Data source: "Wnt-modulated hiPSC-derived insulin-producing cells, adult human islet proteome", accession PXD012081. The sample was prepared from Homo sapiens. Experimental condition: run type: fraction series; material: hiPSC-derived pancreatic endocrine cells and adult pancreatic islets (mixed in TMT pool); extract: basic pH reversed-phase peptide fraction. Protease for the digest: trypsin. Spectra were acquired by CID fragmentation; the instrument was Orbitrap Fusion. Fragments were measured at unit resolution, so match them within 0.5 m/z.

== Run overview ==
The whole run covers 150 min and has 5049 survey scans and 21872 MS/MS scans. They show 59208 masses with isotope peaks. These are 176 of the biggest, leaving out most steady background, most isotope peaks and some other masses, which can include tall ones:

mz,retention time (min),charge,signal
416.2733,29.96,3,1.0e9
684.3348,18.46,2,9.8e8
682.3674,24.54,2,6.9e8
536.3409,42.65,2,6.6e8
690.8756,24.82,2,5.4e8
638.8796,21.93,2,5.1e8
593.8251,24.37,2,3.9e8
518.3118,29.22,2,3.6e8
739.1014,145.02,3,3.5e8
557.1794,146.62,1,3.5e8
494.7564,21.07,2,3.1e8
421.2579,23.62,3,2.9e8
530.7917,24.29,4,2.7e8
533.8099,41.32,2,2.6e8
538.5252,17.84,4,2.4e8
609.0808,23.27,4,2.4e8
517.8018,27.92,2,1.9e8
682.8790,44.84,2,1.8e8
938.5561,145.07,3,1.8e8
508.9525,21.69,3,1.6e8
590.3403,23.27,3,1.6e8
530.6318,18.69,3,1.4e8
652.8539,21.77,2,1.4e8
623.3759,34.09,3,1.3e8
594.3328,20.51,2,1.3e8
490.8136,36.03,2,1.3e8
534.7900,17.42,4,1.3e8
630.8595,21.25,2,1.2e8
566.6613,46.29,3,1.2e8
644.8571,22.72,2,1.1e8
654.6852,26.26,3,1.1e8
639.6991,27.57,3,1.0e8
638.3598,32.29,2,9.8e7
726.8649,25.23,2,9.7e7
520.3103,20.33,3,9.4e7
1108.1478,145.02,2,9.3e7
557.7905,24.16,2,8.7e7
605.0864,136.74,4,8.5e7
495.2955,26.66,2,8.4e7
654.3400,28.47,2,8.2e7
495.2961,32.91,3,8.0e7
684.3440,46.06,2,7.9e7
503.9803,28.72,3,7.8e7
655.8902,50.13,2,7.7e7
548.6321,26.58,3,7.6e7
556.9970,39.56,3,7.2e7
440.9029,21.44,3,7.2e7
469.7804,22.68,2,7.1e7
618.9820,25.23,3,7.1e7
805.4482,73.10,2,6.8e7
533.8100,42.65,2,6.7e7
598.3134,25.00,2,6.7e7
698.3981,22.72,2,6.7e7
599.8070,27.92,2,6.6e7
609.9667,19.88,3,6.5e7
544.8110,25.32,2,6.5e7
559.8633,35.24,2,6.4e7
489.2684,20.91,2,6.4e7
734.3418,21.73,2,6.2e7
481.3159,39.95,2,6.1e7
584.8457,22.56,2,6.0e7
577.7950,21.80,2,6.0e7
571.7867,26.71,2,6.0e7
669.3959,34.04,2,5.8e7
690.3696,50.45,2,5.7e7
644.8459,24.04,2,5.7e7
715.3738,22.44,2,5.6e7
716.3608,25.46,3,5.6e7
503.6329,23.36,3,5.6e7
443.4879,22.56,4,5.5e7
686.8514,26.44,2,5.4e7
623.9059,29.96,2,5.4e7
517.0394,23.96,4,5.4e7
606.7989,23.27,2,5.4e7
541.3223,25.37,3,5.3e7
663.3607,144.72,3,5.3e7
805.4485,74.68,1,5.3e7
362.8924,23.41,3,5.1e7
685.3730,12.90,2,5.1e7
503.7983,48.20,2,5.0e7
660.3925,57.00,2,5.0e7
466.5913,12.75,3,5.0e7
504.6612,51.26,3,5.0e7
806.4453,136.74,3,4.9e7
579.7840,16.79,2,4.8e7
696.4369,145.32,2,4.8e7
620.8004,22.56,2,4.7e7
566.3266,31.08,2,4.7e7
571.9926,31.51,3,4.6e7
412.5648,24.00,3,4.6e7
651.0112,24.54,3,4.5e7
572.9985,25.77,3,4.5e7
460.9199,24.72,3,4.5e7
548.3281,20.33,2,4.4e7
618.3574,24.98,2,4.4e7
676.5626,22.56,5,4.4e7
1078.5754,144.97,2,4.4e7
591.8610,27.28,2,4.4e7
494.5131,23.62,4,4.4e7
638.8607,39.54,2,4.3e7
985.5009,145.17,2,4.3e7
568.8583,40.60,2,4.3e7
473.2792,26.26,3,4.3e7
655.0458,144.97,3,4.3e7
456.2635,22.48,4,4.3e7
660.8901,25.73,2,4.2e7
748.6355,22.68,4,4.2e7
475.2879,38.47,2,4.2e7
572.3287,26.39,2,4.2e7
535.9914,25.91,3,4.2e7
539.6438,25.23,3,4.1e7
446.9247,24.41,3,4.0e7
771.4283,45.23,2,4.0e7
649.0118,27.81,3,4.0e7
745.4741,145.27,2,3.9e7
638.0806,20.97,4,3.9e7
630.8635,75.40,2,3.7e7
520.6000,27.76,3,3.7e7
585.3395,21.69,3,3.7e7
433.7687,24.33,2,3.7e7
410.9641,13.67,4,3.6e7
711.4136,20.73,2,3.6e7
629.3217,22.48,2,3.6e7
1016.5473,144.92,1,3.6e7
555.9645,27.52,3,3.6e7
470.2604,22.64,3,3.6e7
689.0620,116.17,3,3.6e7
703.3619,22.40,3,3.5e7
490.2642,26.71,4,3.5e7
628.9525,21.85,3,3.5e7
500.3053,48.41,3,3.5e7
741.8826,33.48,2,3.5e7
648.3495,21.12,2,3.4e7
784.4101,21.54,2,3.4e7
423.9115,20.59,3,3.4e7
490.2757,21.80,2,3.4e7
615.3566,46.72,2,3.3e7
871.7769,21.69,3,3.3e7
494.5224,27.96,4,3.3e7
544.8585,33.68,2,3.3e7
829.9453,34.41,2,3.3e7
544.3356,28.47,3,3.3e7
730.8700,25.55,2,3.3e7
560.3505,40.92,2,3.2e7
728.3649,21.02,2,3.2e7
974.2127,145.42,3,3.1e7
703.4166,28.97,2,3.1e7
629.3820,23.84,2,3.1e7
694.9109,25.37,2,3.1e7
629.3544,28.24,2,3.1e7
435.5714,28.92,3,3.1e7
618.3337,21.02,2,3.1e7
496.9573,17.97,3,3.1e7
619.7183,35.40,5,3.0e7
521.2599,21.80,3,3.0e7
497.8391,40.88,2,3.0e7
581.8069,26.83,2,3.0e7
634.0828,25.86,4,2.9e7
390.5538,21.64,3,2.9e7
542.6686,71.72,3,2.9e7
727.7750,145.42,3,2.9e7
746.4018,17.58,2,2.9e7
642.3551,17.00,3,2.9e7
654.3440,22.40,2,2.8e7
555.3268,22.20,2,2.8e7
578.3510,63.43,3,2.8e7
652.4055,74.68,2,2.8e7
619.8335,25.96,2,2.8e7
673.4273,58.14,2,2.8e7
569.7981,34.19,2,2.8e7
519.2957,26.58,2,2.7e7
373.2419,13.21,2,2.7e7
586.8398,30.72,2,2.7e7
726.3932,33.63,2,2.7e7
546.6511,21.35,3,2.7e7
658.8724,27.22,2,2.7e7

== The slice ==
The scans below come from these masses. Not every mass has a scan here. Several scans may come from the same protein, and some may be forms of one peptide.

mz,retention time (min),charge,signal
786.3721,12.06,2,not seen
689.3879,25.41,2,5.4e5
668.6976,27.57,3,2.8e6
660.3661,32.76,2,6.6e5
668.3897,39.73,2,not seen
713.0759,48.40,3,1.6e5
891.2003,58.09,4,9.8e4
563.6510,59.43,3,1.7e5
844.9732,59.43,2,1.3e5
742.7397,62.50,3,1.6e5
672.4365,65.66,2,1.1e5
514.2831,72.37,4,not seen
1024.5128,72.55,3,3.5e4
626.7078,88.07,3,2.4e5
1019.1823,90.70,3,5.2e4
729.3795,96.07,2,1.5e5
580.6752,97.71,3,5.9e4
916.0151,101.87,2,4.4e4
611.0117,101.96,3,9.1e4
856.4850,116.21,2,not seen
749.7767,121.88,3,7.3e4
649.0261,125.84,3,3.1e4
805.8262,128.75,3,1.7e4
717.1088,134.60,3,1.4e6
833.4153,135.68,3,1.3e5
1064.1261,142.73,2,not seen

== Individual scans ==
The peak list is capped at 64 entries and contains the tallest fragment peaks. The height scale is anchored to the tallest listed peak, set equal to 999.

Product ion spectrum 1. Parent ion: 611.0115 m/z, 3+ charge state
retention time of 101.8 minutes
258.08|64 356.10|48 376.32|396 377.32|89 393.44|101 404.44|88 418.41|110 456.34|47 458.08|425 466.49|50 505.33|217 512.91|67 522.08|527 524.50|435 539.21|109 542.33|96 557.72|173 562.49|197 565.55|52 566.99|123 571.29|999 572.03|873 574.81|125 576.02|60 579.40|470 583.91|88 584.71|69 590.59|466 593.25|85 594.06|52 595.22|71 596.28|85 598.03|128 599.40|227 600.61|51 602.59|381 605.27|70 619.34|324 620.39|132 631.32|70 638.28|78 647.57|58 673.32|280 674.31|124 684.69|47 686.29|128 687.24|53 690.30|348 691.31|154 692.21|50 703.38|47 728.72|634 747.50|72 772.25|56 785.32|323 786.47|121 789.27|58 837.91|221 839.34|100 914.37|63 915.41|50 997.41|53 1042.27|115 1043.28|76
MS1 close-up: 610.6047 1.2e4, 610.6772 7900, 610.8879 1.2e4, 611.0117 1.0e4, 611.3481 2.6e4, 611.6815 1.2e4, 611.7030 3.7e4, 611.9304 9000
Ions assigned: 376.32 is y1, 505.33 is y2, 619.34 is y3, 690.30 is y4, 789.27 is y5, 686.29 is b4, 785.32 is b5, 914.37 is b6, 522.08 is b7(2+), 571.29 is b8(2+), 728.72 is b11(2+), 673.32 is y4-NH3, 539.21 is b3-H2O, 512.91 is b7-H2O(2+), 562.49 is b8-H2O(2+), 598.03 is b9-H2O(2+), 458.08 is b2 or b6(2+), 377.32 is y1 isotope, 620.39 is y3 isotope, 674.31 is y4-NH3 isotope, 691.31 is y4 isotope, 786.47 is b5 isotope
Likeliest peptide: [+229.1629]-LDVEVEQVANEK[+229.1629]
Probability: 0.99
Not ruled out: none
From: Guanylate cyclase soluble subunit alpha-2 (GUCY1A2, P33402)

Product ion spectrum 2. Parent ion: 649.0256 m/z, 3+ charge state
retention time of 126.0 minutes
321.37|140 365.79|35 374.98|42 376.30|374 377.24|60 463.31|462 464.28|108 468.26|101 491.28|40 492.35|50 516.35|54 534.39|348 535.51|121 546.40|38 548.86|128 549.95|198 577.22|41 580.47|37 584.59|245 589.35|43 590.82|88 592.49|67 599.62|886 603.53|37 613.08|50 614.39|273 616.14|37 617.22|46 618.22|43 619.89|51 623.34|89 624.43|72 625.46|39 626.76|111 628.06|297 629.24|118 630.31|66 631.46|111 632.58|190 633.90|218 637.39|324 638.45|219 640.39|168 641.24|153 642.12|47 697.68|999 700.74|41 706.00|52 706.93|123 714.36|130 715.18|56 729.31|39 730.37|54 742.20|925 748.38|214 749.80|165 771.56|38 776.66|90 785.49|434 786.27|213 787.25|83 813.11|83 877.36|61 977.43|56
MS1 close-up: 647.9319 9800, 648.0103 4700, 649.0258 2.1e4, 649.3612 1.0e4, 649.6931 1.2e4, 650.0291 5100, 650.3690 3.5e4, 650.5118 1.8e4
Ions assigned: 376.30 is y1, 463.31 is y2, 534.39 is y3, 748.38 is y5, 640.39 is y10(2+), 549.95 is b7(2+), 599.62 is b8(2+), 742.20 is b11(2+), 785.49 is b12(2+), 516.35 is y3-H2O, 377.24 is y1 isotope, 464.28 is y2 isotope, 535.51 is y3 isotope
Likeliest peptide: [+229.1629]-YC[+57.0215]LFGNNVTLASK[+229.1629]
Probability: 0.99
Not ruled out: none
From: Guanylate cyclase soluble subunit alpha-2 (GUCY1A2, P33402)

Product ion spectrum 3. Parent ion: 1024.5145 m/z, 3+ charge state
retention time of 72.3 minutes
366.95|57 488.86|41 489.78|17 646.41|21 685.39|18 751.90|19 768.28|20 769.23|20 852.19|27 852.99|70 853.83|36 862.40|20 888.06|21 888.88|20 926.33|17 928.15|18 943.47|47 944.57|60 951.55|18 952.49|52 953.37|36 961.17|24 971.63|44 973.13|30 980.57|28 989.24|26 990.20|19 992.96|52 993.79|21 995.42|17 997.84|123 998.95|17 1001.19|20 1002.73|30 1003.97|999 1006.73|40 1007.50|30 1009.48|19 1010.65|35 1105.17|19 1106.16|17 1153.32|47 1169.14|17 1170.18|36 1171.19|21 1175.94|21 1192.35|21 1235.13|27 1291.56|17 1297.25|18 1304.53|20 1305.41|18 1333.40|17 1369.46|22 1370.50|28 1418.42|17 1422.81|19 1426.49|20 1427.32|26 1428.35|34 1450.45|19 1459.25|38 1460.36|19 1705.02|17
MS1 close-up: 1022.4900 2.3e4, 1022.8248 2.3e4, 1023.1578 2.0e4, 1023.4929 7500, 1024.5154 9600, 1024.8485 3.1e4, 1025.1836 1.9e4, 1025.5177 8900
Ions assigned: 366.95 is y4(2+), 488.86 is y6(2+), 646.41 is y9(2+), 888.06 is y14(2+)
Likeliest peptide: [+229.1629]-DM[+15.9949]LYSAQDQAPSVEVTDEDTVK[+229.1629]R
Probability: 0.90
Not ruled out: none
From: Solute carrier family 53 member 1 (XPR1, Q9UBH6)

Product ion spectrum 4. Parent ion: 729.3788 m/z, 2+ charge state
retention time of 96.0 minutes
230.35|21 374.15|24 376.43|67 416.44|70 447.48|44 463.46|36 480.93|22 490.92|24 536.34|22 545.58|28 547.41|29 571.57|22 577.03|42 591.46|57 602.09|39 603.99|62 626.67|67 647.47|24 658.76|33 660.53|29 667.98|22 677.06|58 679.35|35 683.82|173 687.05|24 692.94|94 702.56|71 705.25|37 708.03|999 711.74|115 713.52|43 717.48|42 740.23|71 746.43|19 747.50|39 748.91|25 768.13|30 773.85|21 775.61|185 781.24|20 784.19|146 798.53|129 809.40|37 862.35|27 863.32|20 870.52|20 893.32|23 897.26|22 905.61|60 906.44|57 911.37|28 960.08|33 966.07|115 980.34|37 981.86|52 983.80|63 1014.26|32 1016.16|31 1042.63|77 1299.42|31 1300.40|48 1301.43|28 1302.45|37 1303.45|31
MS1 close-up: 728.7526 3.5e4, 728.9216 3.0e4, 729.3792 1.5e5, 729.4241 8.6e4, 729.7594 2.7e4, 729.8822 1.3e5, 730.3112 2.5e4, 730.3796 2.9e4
Ions assigned: 376.43 is y1, 536.34 is y2, 683.82 is y3, 798.53 is y4, 1042.63 is y6, 416.44 is b2, 547.41 is b3, 660.53 is b4, 775.61 is b5, 747.50 is a5
Likeliest peptide: [+229.1629]-ADMLDFC[+57.0215]K[+229.1629]
Probability: 0.99
Not ruled out: none
From: Ferry endosomal RAB5 effector complex subunit 3 (FERRY3, Q9NQ89)

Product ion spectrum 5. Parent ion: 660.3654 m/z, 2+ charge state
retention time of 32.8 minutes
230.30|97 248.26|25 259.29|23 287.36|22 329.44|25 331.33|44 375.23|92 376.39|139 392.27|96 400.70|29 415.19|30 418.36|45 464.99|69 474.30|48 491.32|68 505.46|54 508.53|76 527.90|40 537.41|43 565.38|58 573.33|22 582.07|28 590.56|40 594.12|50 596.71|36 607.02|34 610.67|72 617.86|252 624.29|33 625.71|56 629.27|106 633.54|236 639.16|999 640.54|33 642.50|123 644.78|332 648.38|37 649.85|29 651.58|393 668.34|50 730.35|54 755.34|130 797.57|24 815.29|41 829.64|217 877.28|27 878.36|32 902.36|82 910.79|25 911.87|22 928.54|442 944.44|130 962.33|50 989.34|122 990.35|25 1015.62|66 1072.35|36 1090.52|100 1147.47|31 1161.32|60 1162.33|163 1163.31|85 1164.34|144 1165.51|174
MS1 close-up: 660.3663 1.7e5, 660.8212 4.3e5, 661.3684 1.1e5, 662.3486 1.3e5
Ions assigned: 376.39 is y1, 668.34 is y3, 755.34 is y4, 902.36 is y5, 989.34 is y6, 331.33 is b1, 418.36 is b2, 565.38 is b3, 815.29 is b5, 944.44 is b6, 537.41 is a3, 624.29 is a4, 651.58 is p-H2O(2+), 990.35 is y6 isotope
Likeliest peptide: [+229.1629]-TSFSYEK[+229.1629]
Probability: 0.99
Not ruled out: none
From: Serine/threonine-protein kinase WNK3 (WNK3, Q9BYP7)

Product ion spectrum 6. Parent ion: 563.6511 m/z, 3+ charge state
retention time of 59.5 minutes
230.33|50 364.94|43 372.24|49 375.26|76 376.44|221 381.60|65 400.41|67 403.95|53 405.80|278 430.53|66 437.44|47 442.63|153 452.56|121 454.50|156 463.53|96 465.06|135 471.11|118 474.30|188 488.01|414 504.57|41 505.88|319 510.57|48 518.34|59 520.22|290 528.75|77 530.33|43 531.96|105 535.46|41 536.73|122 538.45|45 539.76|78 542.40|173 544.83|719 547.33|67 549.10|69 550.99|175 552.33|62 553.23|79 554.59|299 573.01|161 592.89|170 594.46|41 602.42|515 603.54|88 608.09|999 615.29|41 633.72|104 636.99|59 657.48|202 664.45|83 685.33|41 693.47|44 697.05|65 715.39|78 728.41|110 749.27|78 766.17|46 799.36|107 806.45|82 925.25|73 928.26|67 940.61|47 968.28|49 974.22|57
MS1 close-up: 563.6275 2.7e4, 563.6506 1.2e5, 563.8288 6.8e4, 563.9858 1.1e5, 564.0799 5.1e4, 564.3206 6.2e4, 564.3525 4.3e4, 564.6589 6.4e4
Ions assigned: 376.44 is y1, 728.41 is b4, 799.36 is b5, 400.41 is b5(2+), 465.06 is b6(2+), 592.89 is b8(2+), 657.48 is b9(2+)
Likeliest peptide: [+229.1629]-WQALAEQQEK[+229.1629]
Probability: 0.90
Not ruled out: none
From: cGMP-specific 3',5'-cyclic phosphodiesterase (PDE5A, O76074)

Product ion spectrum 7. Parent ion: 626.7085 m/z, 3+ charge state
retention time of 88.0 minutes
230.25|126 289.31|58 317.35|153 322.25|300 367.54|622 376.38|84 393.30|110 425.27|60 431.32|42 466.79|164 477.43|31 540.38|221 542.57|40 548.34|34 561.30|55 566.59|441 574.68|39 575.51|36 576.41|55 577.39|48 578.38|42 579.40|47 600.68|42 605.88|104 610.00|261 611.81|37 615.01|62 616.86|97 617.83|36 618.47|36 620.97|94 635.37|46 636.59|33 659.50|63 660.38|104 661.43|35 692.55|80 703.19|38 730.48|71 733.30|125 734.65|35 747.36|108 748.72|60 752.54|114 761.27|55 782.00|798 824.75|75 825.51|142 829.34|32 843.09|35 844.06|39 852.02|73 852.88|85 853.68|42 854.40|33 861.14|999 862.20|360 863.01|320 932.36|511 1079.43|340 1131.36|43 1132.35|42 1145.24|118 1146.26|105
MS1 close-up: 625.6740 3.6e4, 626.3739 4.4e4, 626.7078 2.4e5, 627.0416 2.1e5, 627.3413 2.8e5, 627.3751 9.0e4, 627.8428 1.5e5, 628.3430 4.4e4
Ions assigned: 376.38 is y1, 367.54 is y2(2+), 566.59 is y5(2+), 610.00 is y6(2+), 659.50 is y7(2+), 317.35 is b1, 561.30 is b3, 660.38 is b4, 747.36 is b5, 733.30 is y2 or y8(2+), 620.97 is p-H2O(3+), 661.43 is b4 isotope
Likeliest peptide: [+229.1629]-SPFVSPWDK[+229.1629]K[+229.1629]
Probability: 0.99
Not ruled out: none
From: Putative ATP-dependent RNA helicase DHX57 (DHX57, Q6P158)

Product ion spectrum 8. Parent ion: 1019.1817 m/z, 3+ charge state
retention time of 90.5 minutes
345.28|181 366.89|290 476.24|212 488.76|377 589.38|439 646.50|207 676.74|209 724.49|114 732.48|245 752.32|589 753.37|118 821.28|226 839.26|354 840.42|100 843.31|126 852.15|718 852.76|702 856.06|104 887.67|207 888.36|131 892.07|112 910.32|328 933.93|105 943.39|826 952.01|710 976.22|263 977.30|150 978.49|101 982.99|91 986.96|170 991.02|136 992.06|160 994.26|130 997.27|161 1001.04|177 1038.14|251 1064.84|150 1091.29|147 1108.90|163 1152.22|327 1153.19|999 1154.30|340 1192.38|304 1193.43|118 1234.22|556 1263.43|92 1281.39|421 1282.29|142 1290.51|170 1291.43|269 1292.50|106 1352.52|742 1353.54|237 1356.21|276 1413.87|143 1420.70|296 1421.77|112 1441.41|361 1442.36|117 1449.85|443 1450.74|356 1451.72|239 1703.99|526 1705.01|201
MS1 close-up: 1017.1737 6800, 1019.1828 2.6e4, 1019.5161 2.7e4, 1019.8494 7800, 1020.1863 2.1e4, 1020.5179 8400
Against scan 3, the neutral mass is about 16.00 Da lighter. Shared peaks include that scan's y4(2+), y6(2+), y9(2+) and y14(2+).
Ions assigned: 732.48 is y4, 366.89 is y4(2+), 976.22 is y6, 488.76 is y6(2+), 1091.29 is y7, 1192.38 is y8, 1291.43 is y9, 646.50 is y9(2+), 1420.70 is y10, 1703.99 is y13, 852.15 is y13(2+), 887.67 is y14(2+), 952.01 is y15(2+), 1108.90 is y18(2+), 1152.22 is y19(2+), 1234.22 is y20(2+), 1290.51 is y21(2+), 1356.21 is y22(2+), 345.28 is b1, 476.24 is b2, 589.38 is b3, 752.32 is b4, 839.26 is b5, 910.32 is b6, 1281.39 is b9, 1352.52 is b10, 982.99 is b16(2+), 1441.41 is b22(2+), 843.31 is y13-H2O(2+), 821.28 is b5-H2O, 1263.43 is b9-H2O, 753.37 is b4 isotope, 840.42 is b5 isotope, 977.30 is y6 isotope, 1193.43 is y8 isotope, 1282.29 is b9 isotope, 1292.50 is y9 isotope, 1353.54 is b10 isotope, 1421.77 is y10 isotope, 1705.01 is y13 isotope
Likeliest peptide: [+229.1629]-DMLYSAQDQAPSVEVTDEDTVK[+229.1629]R
Probability: 0.99
Not ruled out: none
From: Solute carrier family 53 member 1 (XPR1, Q9UBH6)

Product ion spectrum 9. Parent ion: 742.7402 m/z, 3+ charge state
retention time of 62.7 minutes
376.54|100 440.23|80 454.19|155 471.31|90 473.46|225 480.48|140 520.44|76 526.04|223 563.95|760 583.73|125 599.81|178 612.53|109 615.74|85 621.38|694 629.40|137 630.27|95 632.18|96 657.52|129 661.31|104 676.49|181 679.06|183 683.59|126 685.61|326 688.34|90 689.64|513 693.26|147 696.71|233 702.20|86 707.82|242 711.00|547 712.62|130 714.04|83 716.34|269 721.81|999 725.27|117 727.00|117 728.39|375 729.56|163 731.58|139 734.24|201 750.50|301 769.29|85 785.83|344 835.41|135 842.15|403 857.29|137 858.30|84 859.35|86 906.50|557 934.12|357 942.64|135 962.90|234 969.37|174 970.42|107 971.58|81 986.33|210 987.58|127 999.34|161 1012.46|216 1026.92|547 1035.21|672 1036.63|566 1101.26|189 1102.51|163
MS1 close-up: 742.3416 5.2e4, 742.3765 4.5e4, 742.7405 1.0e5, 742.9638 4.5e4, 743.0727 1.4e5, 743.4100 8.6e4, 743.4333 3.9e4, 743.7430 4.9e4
Ions assigned: 728.39 is y6, 685.61 is y11(2+), 942.64 is y15(2+), 471.31 is b2, 857.29 is b5, 986.33 is b6, 1101.26 is b7, 629.40 is b8(2+), 693.26 is b9(2+), 785.83 is b11(2+), 842.15 is b12(2+), 1026.92 is b15(2+), 454.19 is b2-NH3, 969.37 is y8 or b6-NH3, 729.56 is y6 isotope, 858.30 is b5 isotope
Likeliest peptide: [+229.1629]-LQQEEEDRQLALQLQR
Probability: 0.99
Not ruled out: none
From: E3 ubiquitin-protein ligase RNF169 (RNF169, Q8NCN4)

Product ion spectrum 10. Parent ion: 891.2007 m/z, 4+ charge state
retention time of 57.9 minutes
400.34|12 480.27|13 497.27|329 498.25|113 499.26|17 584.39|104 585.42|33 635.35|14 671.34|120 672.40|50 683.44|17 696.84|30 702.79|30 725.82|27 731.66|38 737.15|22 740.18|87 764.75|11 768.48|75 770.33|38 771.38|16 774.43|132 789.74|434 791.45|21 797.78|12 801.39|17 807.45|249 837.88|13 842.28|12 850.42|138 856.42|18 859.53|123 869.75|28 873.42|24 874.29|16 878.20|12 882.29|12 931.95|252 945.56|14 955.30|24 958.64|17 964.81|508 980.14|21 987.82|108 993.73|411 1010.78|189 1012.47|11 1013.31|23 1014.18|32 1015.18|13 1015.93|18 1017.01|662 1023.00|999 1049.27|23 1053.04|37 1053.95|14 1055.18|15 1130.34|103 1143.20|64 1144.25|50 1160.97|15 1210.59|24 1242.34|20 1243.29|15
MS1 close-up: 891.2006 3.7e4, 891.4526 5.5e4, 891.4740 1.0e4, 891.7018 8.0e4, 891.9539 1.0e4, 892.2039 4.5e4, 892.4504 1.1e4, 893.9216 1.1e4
Ions assigned: 497.27 is y4, 584.39 is y5, 671.34 is y6, 770.33 is y7, 740.18 is b11(2+), 789.74 is b12(2+), 1053.04 is b17(2+), 774.43 is b19(3+), 807.45 is b20(3+), 931.95 is b23(3+), 1023.00 is b26(3+), 1130.34 is b29(3+), 980.14 is b16-H2O(2+), 850.42 is b6-NH3 or b21(3+), 964.81 is b24(3+) or b7, 987.82 is b25-H2O(3+) or b25-NH3(3+), 498.25 is y4 isotope, 585.42 is y5 isotope, 672.40 is y6 isotope, 771.38 is y7 isotope
Likeliest peptide: [+229.1629]-EPGRPTPTYHLVPNTSQSQVEEDVSSPPQR
Probability: 0.99
Not ruled out: none
From: Y+L amino acid transporter 2 (SLC7A6, Q92536)

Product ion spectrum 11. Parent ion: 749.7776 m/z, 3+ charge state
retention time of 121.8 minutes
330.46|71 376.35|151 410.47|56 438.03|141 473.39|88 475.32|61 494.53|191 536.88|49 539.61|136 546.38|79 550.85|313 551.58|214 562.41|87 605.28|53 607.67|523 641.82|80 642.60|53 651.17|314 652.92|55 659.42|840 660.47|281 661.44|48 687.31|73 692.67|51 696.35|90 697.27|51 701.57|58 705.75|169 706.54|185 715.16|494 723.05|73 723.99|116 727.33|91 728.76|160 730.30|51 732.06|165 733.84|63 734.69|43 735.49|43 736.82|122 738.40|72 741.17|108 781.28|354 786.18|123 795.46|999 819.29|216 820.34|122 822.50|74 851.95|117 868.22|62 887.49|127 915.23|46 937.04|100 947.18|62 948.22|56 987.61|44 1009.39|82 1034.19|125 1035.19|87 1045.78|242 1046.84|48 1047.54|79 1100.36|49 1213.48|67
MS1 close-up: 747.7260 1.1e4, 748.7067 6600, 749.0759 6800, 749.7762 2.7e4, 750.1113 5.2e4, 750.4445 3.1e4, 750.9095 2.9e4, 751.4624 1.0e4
Ions assigned: 376.35 is y1, 562.41 is y2, 659.42 is y3, 819.29 is y4, 687.31 is y9(2+), 438.03 is b4(2+), 987.61 is b5, 494.53 is b5(2+), 550.85 is b6(2+), 607.67 is b7(2+), 651.17 is b8(2+), 715.16 is b9(2+), 795.46 is b10(2+), 727.33 is b3-H2O, 786.18 is b10-H2O(2+), 660.47 is y3 isotope, 820.34 is y4 isotope
Likeliest peptide: [+229.1629]-SK[+229.1629]AELLLSQC[+57.0215]PWK[+229.1629]
Probability: 0.99
Not ruled out: none
From: Pre-mRNA-processing factor 40 homolog B (PRPF40B, Q6NWY9)

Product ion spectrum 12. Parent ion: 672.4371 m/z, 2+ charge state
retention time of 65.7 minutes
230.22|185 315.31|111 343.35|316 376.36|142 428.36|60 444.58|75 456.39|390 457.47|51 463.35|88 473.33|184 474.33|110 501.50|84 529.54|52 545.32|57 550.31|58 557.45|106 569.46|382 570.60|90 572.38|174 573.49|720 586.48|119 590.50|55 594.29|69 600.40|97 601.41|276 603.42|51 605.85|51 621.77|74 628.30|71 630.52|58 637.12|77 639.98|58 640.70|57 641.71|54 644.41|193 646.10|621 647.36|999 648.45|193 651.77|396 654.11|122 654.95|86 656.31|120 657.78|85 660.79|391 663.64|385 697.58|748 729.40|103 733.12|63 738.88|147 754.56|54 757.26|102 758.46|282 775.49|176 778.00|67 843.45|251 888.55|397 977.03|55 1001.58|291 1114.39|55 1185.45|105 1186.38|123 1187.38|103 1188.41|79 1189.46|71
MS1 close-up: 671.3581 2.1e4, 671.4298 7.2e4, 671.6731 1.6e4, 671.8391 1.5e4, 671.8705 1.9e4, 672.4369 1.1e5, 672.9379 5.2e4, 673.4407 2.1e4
Ions assigned: 376.36 is y1, 463.35 is y2, 550.31 is y3, 647.36 is y4, 775.49 is y5, 888.55 is y6, 1001.58 is y7, 501.50 is y7(2+), 343.35 is b1, 456.39 is b2, 569.46 is b3, 697.58 is b4, 630.52 is y4-NH3, 758.46 is y5-NH3, 315.31 is a1, 428.36 is a2, 663.64 is p-H2O(2+), 457.47 is b2 isotope, 570.60 is b3 isotope, 648.45 is y4 isotope
Likeliest peptide: [+229.1629]-LILQPSSK[+229.1629]
Probability: 0.99
Not ruled out: none
From: Dolichyl pyrophosphate Man9GlcNAc2 alpha-1,3-glucosyltransferase (ALG6, Q9Y672)

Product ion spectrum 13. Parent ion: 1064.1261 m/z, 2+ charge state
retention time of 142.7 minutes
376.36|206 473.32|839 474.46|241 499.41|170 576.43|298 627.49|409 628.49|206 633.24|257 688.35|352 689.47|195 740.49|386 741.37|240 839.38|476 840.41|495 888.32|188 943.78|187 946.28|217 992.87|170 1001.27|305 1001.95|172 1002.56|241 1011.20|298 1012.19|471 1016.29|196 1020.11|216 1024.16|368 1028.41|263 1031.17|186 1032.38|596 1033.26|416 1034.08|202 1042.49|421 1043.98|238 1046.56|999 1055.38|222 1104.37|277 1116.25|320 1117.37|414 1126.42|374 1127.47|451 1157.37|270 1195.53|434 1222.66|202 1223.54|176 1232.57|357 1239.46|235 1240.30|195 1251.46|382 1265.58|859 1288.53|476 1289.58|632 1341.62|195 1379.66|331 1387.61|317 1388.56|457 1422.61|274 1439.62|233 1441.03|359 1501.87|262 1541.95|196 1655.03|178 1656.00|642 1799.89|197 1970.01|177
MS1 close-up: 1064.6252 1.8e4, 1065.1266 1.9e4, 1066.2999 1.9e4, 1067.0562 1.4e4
Ions assigned: 376.36 is y1, 473.32 is y2, 688.35 is y4, 888.32 is y6, 1001.27 is y7, 1116.25 is y8, 1288.53 is y10, 1387.61 is y11, 499.41 is b3, 627.49 is b4, 740.49 is b5, 839.38 is b6, 1126.42 is b9, 1239.46 is b10, 1439.62 is b12, 1655.03 is b14, 1222.66 is b10-NH3, 1422.61 is b12-NH3, 1055.38 is p-H2O(2+), 474.46 is y2 isotope, 628.49 is b4 isotope, 689.47 is y4 isotope, 741.37 is b5 isotope, 1223.54 is b10-NH3 isotope, 1240.30 is b10 isotope
Likeliest peptide: [+229.1629]-VGIQIVGDDLTVTNPK[+229.1629]
Probability: 0.99
Not ruled out: none
From: Gamma-enolase (ENO2, P09104)

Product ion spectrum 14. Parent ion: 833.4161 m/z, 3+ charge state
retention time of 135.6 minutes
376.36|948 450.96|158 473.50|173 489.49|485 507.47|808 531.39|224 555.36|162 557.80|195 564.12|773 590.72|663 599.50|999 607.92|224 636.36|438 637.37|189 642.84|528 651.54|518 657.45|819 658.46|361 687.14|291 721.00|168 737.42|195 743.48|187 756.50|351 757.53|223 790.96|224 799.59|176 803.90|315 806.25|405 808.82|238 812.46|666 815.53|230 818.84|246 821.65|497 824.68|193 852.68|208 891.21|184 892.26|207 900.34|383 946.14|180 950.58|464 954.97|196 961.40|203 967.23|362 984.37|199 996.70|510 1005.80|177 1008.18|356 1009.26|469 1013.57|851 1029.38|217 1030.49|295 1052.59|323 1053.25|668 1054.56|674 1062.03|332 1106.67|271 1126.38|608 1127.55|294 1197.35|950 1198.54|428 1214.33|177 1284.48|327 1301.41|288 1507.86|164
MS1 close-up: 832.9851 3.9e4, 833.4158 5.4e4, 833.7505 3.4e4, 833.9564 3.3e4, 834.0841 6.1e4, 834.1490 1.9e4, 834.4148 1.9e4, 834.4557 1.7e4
Ions assigned: 376.36 is y1, 489.49 is y2, 737.42 is y4, 852.68 is y5, 967.23 is y6, 1054.56 is y7, 607.92 is y8(2+), 1301.41 is y9, 651.54 is y9(2+), 687.14 is y10(2+), 743.48 is y11(2+), 984.37 is y16(2+), 531.39 is b2, 900.34 is b6, 450.96 is b6(2+), 1013.57 is b7, 599.50 is b9(2+), 642.84 is b10(2+), 954.97 is b15(2+), 1005.80 is b16(2+), 1062.03 is b17(2+), 790.96 is y12-H2O(2+), 946.14 is b15-H2O(2+), 996.70 is b16-H2O(2+), 1053.25 is b17-H2O(2+), 590.72 is y3 or b9-H2O(2+)
Likeliest peptide: [+229.1629]-WDPTGNLLASC[+57.0215]SDDM[+15.9949]TLK[+229.1629]
Probability: 0.99
Not ruled out: none
From: F-box-like/WD repeat-containing protein TBL1XR1 (TBL1XR1, Q9BZK7)

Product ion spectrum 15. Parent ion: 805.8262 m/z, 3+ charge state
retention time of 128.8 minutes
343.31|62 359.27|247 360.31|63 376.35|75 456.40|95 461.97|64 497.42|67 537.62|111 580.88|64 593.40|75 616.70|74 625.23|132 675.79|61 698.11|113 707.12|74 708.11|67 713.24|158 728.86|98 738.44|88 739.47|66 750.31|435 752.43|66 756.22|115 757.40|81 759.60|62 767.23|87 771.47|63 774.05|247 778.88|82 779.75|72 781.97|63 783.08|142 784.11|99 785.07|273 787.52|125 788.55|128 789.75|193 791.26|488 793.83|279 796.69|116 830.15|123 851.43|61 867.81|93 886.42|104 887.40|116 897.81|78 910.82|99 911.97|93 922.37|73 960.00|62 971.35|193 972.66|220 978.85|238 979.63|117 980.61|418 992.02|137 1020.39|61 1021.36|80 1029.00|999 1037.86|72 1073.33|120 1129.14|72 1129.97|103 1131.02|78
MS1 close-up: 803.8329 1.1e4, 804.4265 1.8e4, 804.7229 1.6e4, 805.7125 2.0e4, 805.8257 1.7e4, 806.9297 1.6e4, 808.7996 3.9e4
Ions assigned: 376.35 is y1, 537.62 is y5(2+), 580.88 is y6(2+), 698.11 is y8(2+), 783.08 is y10(2+), 980.61 is y14(2+), 343.31 is b1, 456.40 is b2, 738.44 is b5, 851.43 is b6, 785.07 is b13(2+), 359.27 is y1-NH3, 360.31 is y1-NH3 isotope
Likeliest peptide: [+229.1629]-LLPQGLAVYASPENK[+229.1629]K[+229.1629]
Probability: 0.99
Not ruled out: none
From: Large ribosomal subunit protein bL9m (MRPL9, Q9BYD2)

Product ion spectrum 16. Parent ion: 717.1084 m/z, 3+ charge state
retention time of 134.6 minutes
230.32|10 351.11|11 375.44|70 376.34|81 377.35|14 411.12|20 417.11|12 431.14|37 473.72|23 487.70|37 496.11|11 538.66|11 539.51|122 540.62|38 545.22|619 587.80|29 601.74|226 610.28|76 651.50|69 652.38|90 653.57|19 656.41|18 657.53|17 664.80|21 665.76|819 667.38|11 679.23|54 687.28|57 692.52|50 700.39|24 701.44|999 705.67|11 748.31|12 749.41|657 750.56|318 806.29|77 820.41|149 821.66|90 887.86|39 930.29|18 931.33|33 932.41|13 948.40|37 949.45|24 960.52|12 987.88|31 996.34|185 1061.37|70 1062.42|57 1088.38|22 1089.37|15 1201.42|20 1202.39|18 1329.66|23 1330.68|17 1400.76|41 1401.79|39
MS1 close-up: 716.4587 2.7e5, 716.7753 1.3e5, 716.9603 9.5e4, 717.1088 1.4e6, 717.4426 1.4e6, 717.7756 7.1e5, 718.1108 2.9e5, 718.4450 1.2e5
Ions assigned: 376.34 is y1, 539.51 is y2, 652.38 is y3, 749.41 is y4, 820.41 is y5, 948.40 is y6, 700.39 is b2, 545.22 is b5(2+), 601.74 is b6(2+), 1329.66 is b7, 665.76 is b7(2+), 1400.76 is b8, 377.35 is y1 isotope, 540.62 is y2 isotope, 653.57 is y3 isotope, 750.56 is y4 isotope, 949.45 is y6 isotope, 1330.68 is b7 isotope, 1401.79 is b8 isotope
Likeliest peptide: [+229.1629]-K[+229.1629]IC[+57.0215]LDLQAPLYK[+229.1629]
Probability: 0.99
Not ruled out: none
From: Platelet factor 4 (PF4, P02776)

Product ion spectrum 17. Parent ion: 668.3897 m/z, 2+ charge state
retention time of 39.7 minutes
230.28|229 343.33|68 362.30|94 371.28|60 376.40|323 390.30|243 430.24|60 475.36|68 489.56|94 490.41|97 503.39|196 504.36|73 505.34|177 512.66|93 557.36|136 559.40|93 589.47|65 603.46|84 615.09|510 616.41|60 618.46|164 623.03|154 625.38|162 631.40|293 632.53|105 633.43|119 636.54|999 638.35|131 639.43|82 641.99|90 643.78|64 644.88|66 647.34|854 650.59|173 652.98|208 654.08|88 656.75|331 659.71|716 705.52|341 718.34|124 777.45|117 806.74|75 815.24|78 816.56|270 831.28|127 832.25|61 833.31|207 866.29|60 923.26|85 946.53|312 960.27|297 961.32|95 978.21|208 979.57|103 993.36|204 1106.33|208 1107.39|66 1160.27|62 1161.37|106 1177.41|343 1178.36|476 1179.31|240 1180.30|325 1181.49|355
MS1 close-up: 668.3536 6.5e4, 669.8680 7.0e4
Ions assigned: 376.40 is y1, 505.34 is y2, 618.46 is y3, 705.52 is y4, 833.31 is y5, 946.53 is y6, 390.30 is b1, 503.39 is b2, 631.40 is b3, 718.34 is b4, 816.56 is y5-NH3, 362.30 is a1, 475.36 is a2, 603.46 is a3, 659.71 is p-H2O(2+), 504.36 is b2 isotope, 632.53 is b3 isotope
Likeliest peptide: [+229.1629]-C[+57.0215]LQSLEK[+229.1629]
Probability: 0.99
Not ruled out: none
From: Dual serine/threonine and tyrosine protein kinase (DSTYK, Q6XUX3)

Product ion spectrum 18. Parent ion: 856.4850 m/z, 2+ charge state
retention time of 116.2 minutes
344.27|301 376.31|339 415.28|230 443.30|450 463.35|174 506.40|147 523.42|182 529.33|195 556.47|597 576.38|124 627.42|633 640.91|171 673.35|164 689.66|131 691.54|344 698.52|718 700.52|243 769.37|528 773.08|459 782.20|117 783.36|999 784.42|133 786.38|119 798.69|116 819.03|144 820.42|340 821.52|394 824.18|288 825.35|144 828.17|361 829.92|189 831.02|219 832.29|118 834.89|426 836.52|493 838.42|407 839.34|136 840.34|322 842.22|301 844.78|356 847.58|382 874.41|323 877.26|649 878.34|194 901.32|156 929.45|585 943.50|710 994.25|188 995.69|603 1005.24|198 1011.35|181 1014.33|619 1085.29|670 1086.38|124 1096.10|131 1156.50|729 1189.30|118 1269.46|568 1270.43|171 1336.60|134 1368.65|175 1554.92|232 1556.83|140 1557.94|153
Ions assigned: 376.31 is y1, 523.42 is y2, 783.36 is y4, 943.50 is y5, 1014.33 is y6, 1085.29 is y7, 1156.50 is y8, 1269.46 is y9, 1368.65 is y10, 344.27 is b1, 443.30 is b2, 556.47 is b3, 627.42 is b4, 698.52 is b5, 769.37 is b6, 929.45 is b7, 1336.60 is b10, 506.40 is y2-NH3, 415.28 is a2, 847.58 is p-H2O(2+), 784.42 is y4 isotope, 1086.38 is y7 isotope, 1270.43 is y9 isotope
Likeliest peptide: [+229.1629]-NVLAAAC[+57.0215]PYFK[+229.1629]
Probability: 0.99
Not ruled out: none
From: Kelch repeat and BTB domain-containing protein 6 (KBTBD6, Q86V97) (or a close relative)

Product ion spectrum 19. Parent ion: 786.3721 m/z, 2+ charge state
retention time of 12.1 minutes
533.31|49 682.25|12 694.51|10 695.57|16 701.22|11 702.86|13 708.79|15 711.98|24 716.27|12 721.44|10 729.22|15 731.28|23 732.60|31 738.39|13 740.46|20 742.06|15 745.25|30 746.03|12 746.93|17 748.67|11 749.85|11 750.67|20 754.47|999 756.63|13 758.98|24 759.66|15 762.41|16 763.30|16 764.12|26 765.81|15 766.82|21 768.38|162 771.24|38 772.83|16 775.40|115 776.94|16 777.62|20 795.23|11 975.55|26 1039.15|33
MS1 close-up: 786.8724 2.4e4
Ions assigned: 533.31 is b3
Likeliest peptide: [+229.1629]-STDTSC[+57.0215]QM[+15.9949]AGLR
Probability: 0.25
Not ruled out: none
From: Kinetochore protein Spc25 (SPC25, Q9HBM1), if the peptide is right

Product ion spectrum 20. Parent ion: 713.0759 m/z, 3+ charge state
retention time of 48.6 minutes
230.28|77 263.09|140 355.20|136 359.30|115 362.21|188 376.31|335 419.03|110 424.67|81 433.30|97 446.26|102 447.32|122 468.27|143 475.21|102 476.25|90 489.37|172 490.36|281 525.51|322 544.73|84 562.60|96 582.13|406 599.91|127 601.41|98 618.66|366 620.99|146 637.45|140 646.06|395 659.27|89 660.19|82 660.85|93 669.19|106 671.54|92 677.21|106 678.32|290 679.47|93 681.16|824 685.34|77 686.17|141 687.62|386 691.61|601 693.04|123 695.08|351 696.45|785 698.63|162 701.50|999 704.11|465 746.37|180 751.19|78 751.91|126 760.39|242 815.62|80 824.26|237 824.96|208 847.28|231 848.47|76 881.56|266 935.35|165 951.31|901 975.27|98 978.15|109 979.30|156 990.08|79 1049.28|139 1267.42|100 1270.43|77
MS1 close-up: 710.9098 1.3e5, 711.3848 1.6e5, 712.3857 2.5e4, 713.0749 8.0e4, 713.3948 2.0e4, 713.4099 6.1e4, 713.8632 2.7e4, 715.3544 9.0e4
Ions assigned: 376.31 is y1, 490.36 is y2, 618.66 is y3, 746.37 is y4, 847.28 is y5, 544.73 is y7(2+), 419.03 is b5(2+), 935.35 is b6, 468.27 is b6(2+), 525.51 is b7(2+), 582.13 is b8(2+), 646.06 is b9(2+), 696.45 is b10(2+), 760.39 is b11(2+), 881.56 is b13(2+), 359.30 is y1-NH3, 687.62 is b10-H2O(2+), 815.62 is b12-H2O(2+), 848.47 is y5 isotope
Likeliest peptide: [+229.1629]-HIQEVVNLQTQQNK[+229.1629]
Probability: 0.99
Not ruled out: none
From: Serine/threonine-protein kinase WNK3 (WNK3, Q9BYP7)

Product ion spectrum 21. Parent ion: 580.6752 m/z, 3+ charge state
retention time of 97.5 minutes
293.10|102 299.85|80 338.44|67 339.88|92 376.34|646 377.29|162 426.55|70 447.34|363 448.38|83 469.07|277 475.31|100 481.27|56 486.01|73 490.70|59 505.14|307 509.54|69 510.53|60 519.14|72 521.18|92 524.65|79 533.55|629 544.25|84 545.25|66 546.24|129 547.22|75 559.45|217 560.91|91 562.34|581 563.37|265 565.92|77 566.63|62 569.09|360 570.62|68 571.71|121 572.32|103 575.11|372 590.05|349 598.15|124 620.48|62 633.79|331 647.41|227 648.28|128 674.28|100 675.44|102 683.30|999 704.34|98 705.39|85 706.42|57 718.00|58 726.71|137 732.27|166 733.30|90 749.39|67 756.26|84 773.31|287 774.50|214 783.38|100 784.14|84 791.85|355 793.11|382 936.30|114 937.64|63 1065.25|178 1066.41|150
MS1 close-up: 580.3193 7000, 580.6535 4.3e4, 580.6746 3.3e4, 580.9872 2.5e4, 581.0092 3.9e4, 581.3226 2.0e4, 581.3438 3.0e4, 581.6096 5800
Ions assigned: 376.34 is y1, 562.34 is y3, 732.27 is y5, 560.91 is y8(2+), 620.48 is b4, 590.05 is b9(2+), 683.30 is b11(2+), 544.25 is y3-H2O, 749.39 is b5-H2O, 505.14 is y2 or b7(2+), 575.11 is p-H2O(3+), 377.29 is y1 isotope, 733.30 is y5 isotope
Likeliest peptide: [+229.1629]-YGLGFQIIGGEK[+229.1629]
Probability: 0.85
Not ruled out: [+229.1629]-VLRPALEWAVSNR [0.10]
The evidence is split between these peptides.

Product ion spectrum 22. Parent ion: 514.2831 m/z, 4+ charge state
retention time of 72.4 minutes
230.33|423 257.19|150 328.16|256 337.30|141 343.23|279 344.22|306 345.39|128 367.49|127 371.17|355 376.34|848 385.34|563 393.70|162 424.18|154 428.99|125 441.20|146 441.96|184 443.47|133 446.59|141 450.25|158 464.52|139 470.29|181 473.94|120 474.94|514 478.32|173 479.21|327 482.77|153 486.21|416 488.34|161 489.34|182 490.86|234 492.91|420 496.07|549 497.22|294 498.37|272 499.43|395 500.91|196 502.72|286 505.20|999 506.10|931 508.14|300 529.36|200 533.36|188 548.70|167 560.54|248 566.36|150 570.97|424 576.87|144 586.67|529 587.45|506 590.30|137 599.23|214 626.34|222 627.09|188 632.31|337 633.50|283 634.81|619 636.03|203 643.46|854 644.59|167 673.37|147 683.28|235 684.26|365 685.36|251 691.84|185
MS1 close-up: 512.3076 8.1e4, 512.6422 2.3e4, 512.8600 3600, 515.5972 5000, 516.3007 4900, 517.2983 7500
Ions assigned: 376.34 is y1, 673.37 is y3, 529.36 is y7(2+), 586.67 is y8(2+), 643.46 is y9(2+), 570.97 is y13(3+), 632.31 is b4, 385.34 is b5(2+), 441.96 is b6(2+), 499.43 is b7(2+), 548.70 is b8(2+), 599.23 is b9(2+), 634.81 is b10(2+)
Likeliest peptide: [+229.1629]-DISSHLDVTALC[+57.0215]HK[+229.1629]
Probability: 0.99
Not ruled out: none
From: cGMP-specific 3',5'-cyclic phosphodiesterase (PDE5A, O76074)

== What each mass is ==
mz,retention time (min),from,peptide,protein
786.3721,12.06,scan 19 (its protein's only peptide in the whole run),[+229.1629]-STDTSC[+57.0215]QM[+15.9949]AGLR (only a guess),"SPC25, if the peptide is right (rests on one peptide)"
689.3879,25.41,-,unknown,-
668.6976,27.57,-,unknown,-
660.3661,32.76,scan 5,[+229.1629]-TSFSYEK[+229.1629],WNK3
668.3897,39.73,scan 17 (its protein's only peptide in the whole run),[+229.1629]-C[+57.0215]LQSLEK[+229.1629],DSTYK (rests on one peptide)
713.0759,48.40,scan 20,[+229.1629]-HIQEVVNLQTQQNK[+229.1629],WNK3
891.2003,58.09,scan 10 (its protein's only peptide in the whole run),[+229.1629]-EPGRPTPTYHLVPNTSQSQVEEDVSSPPQR,SLC7A6 (rests on one peptide)
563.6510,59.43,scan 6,[+229.1629]-WQALAEQQEK[+229.1629],PDE5A
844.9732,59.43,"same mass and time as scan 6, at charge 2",[+229.1629]-WQALAEQQEK[+229.1629],PDE5A
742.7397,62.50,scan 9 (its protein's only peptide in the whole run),[+229.1629]-LQQEEEDRQLALQLQR,RNF169 (rests on one peptide)
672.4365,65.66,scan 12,[+229.1629]-LILQPSSK[+229.1629],ALG6
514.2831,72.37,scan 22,[+229.1629]-DISSHLDVTALC[+57.0215]HK[+229.1629],PDE5A
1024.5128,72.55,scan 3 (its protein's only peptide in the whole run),[+229.1629]-DM[+15.9949]LYSAQDQAPSVEVTDEDTVK[+229.1629]R,XPR1 (rests on one peptide)
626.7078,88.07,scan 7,[+229.1629]-SPFVSPWDK[+229.1629]K[+229.1629],DHX57
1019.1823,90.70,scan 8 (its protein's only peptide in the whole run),[+229.1629]-DMLYSAQDQAPSVEVTDEDTVK[+229.1629]R,XPR1 (rests on one peptide)
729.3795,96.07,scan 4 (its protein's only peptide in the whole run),[+229.1629]-ADMLDFC[+57.0215]K[+229.1629],FERRY3 (rests on one peptide)
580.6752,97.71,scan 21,[+229.1629]-YGLGFQIIGGEK[+229.1629],-
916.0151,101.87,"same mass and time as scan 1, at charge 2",[+229.1629]-LDVEVEQVANEK[+229.1629],GUCY1A2
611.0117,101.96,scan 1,[+229.1629]-LDVEVEQVANEK[+229.1629],GUCY1A2
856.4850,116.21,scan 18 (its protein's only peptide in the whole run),[+229.1629]-NVLAAAC[+57.0215]PYFK[+229.1629],KBTBD6 (or a close relative) (rests on one peptide)
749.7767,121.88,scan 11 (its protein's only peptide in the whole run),[+229.1629]-SK[+229.1629]AELLLSQC[+57.0215]PWK[+229.1629],PRPF40B (rests on one peptide)
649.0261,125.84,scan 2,[+229.1629]-YC[+57.0215]LFGNNVTLASK[+229.1629],GUCY1A2
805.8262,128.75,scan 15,[+229.1629]-LLPQGLAVYASPENK[+229.1629]K[+229.1629],MRPL9
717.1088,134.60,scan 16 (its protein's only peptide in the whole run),[+229.1629]-K[+229.1629]IC[+57.0215]LDLQAPLYK[+229.1629],PF4 (rests on one peptide)
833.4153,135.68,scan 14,[+229.1629]-WDPTGNLLASC[+57.0215]SDDM[+15.9949]TLK[+229.1629],TBL1XR1
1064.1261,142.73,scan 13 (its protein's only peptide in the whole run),[+229.1629]-VGIQIVGDDLTVTNPK[+229.1629],ENO2 (rests on one peptide)

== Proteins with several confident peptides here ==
- Scans 1 and 2: 2 peptides of Guanylate cyclase soluble subunit alpha-2 (GUCY1A2, P33402). These scans cover residues 264-275 and 634-646 of its 732 residues.
- Scans 5 and 20: 2 peptides of Serine/threonine-protein kinase WNK3 (WNK3, Q9BYP7). These scans cover residues 1392-1398 and 1544-1557 of its 1800 residues.
- Scans 6 and 22: 2 peptides of cGMP-specific 3',5'-cyclic phosphodiesterase (PDE5A, O76074). These scans cover residues 158-171 and 853-862 of its 875 residues.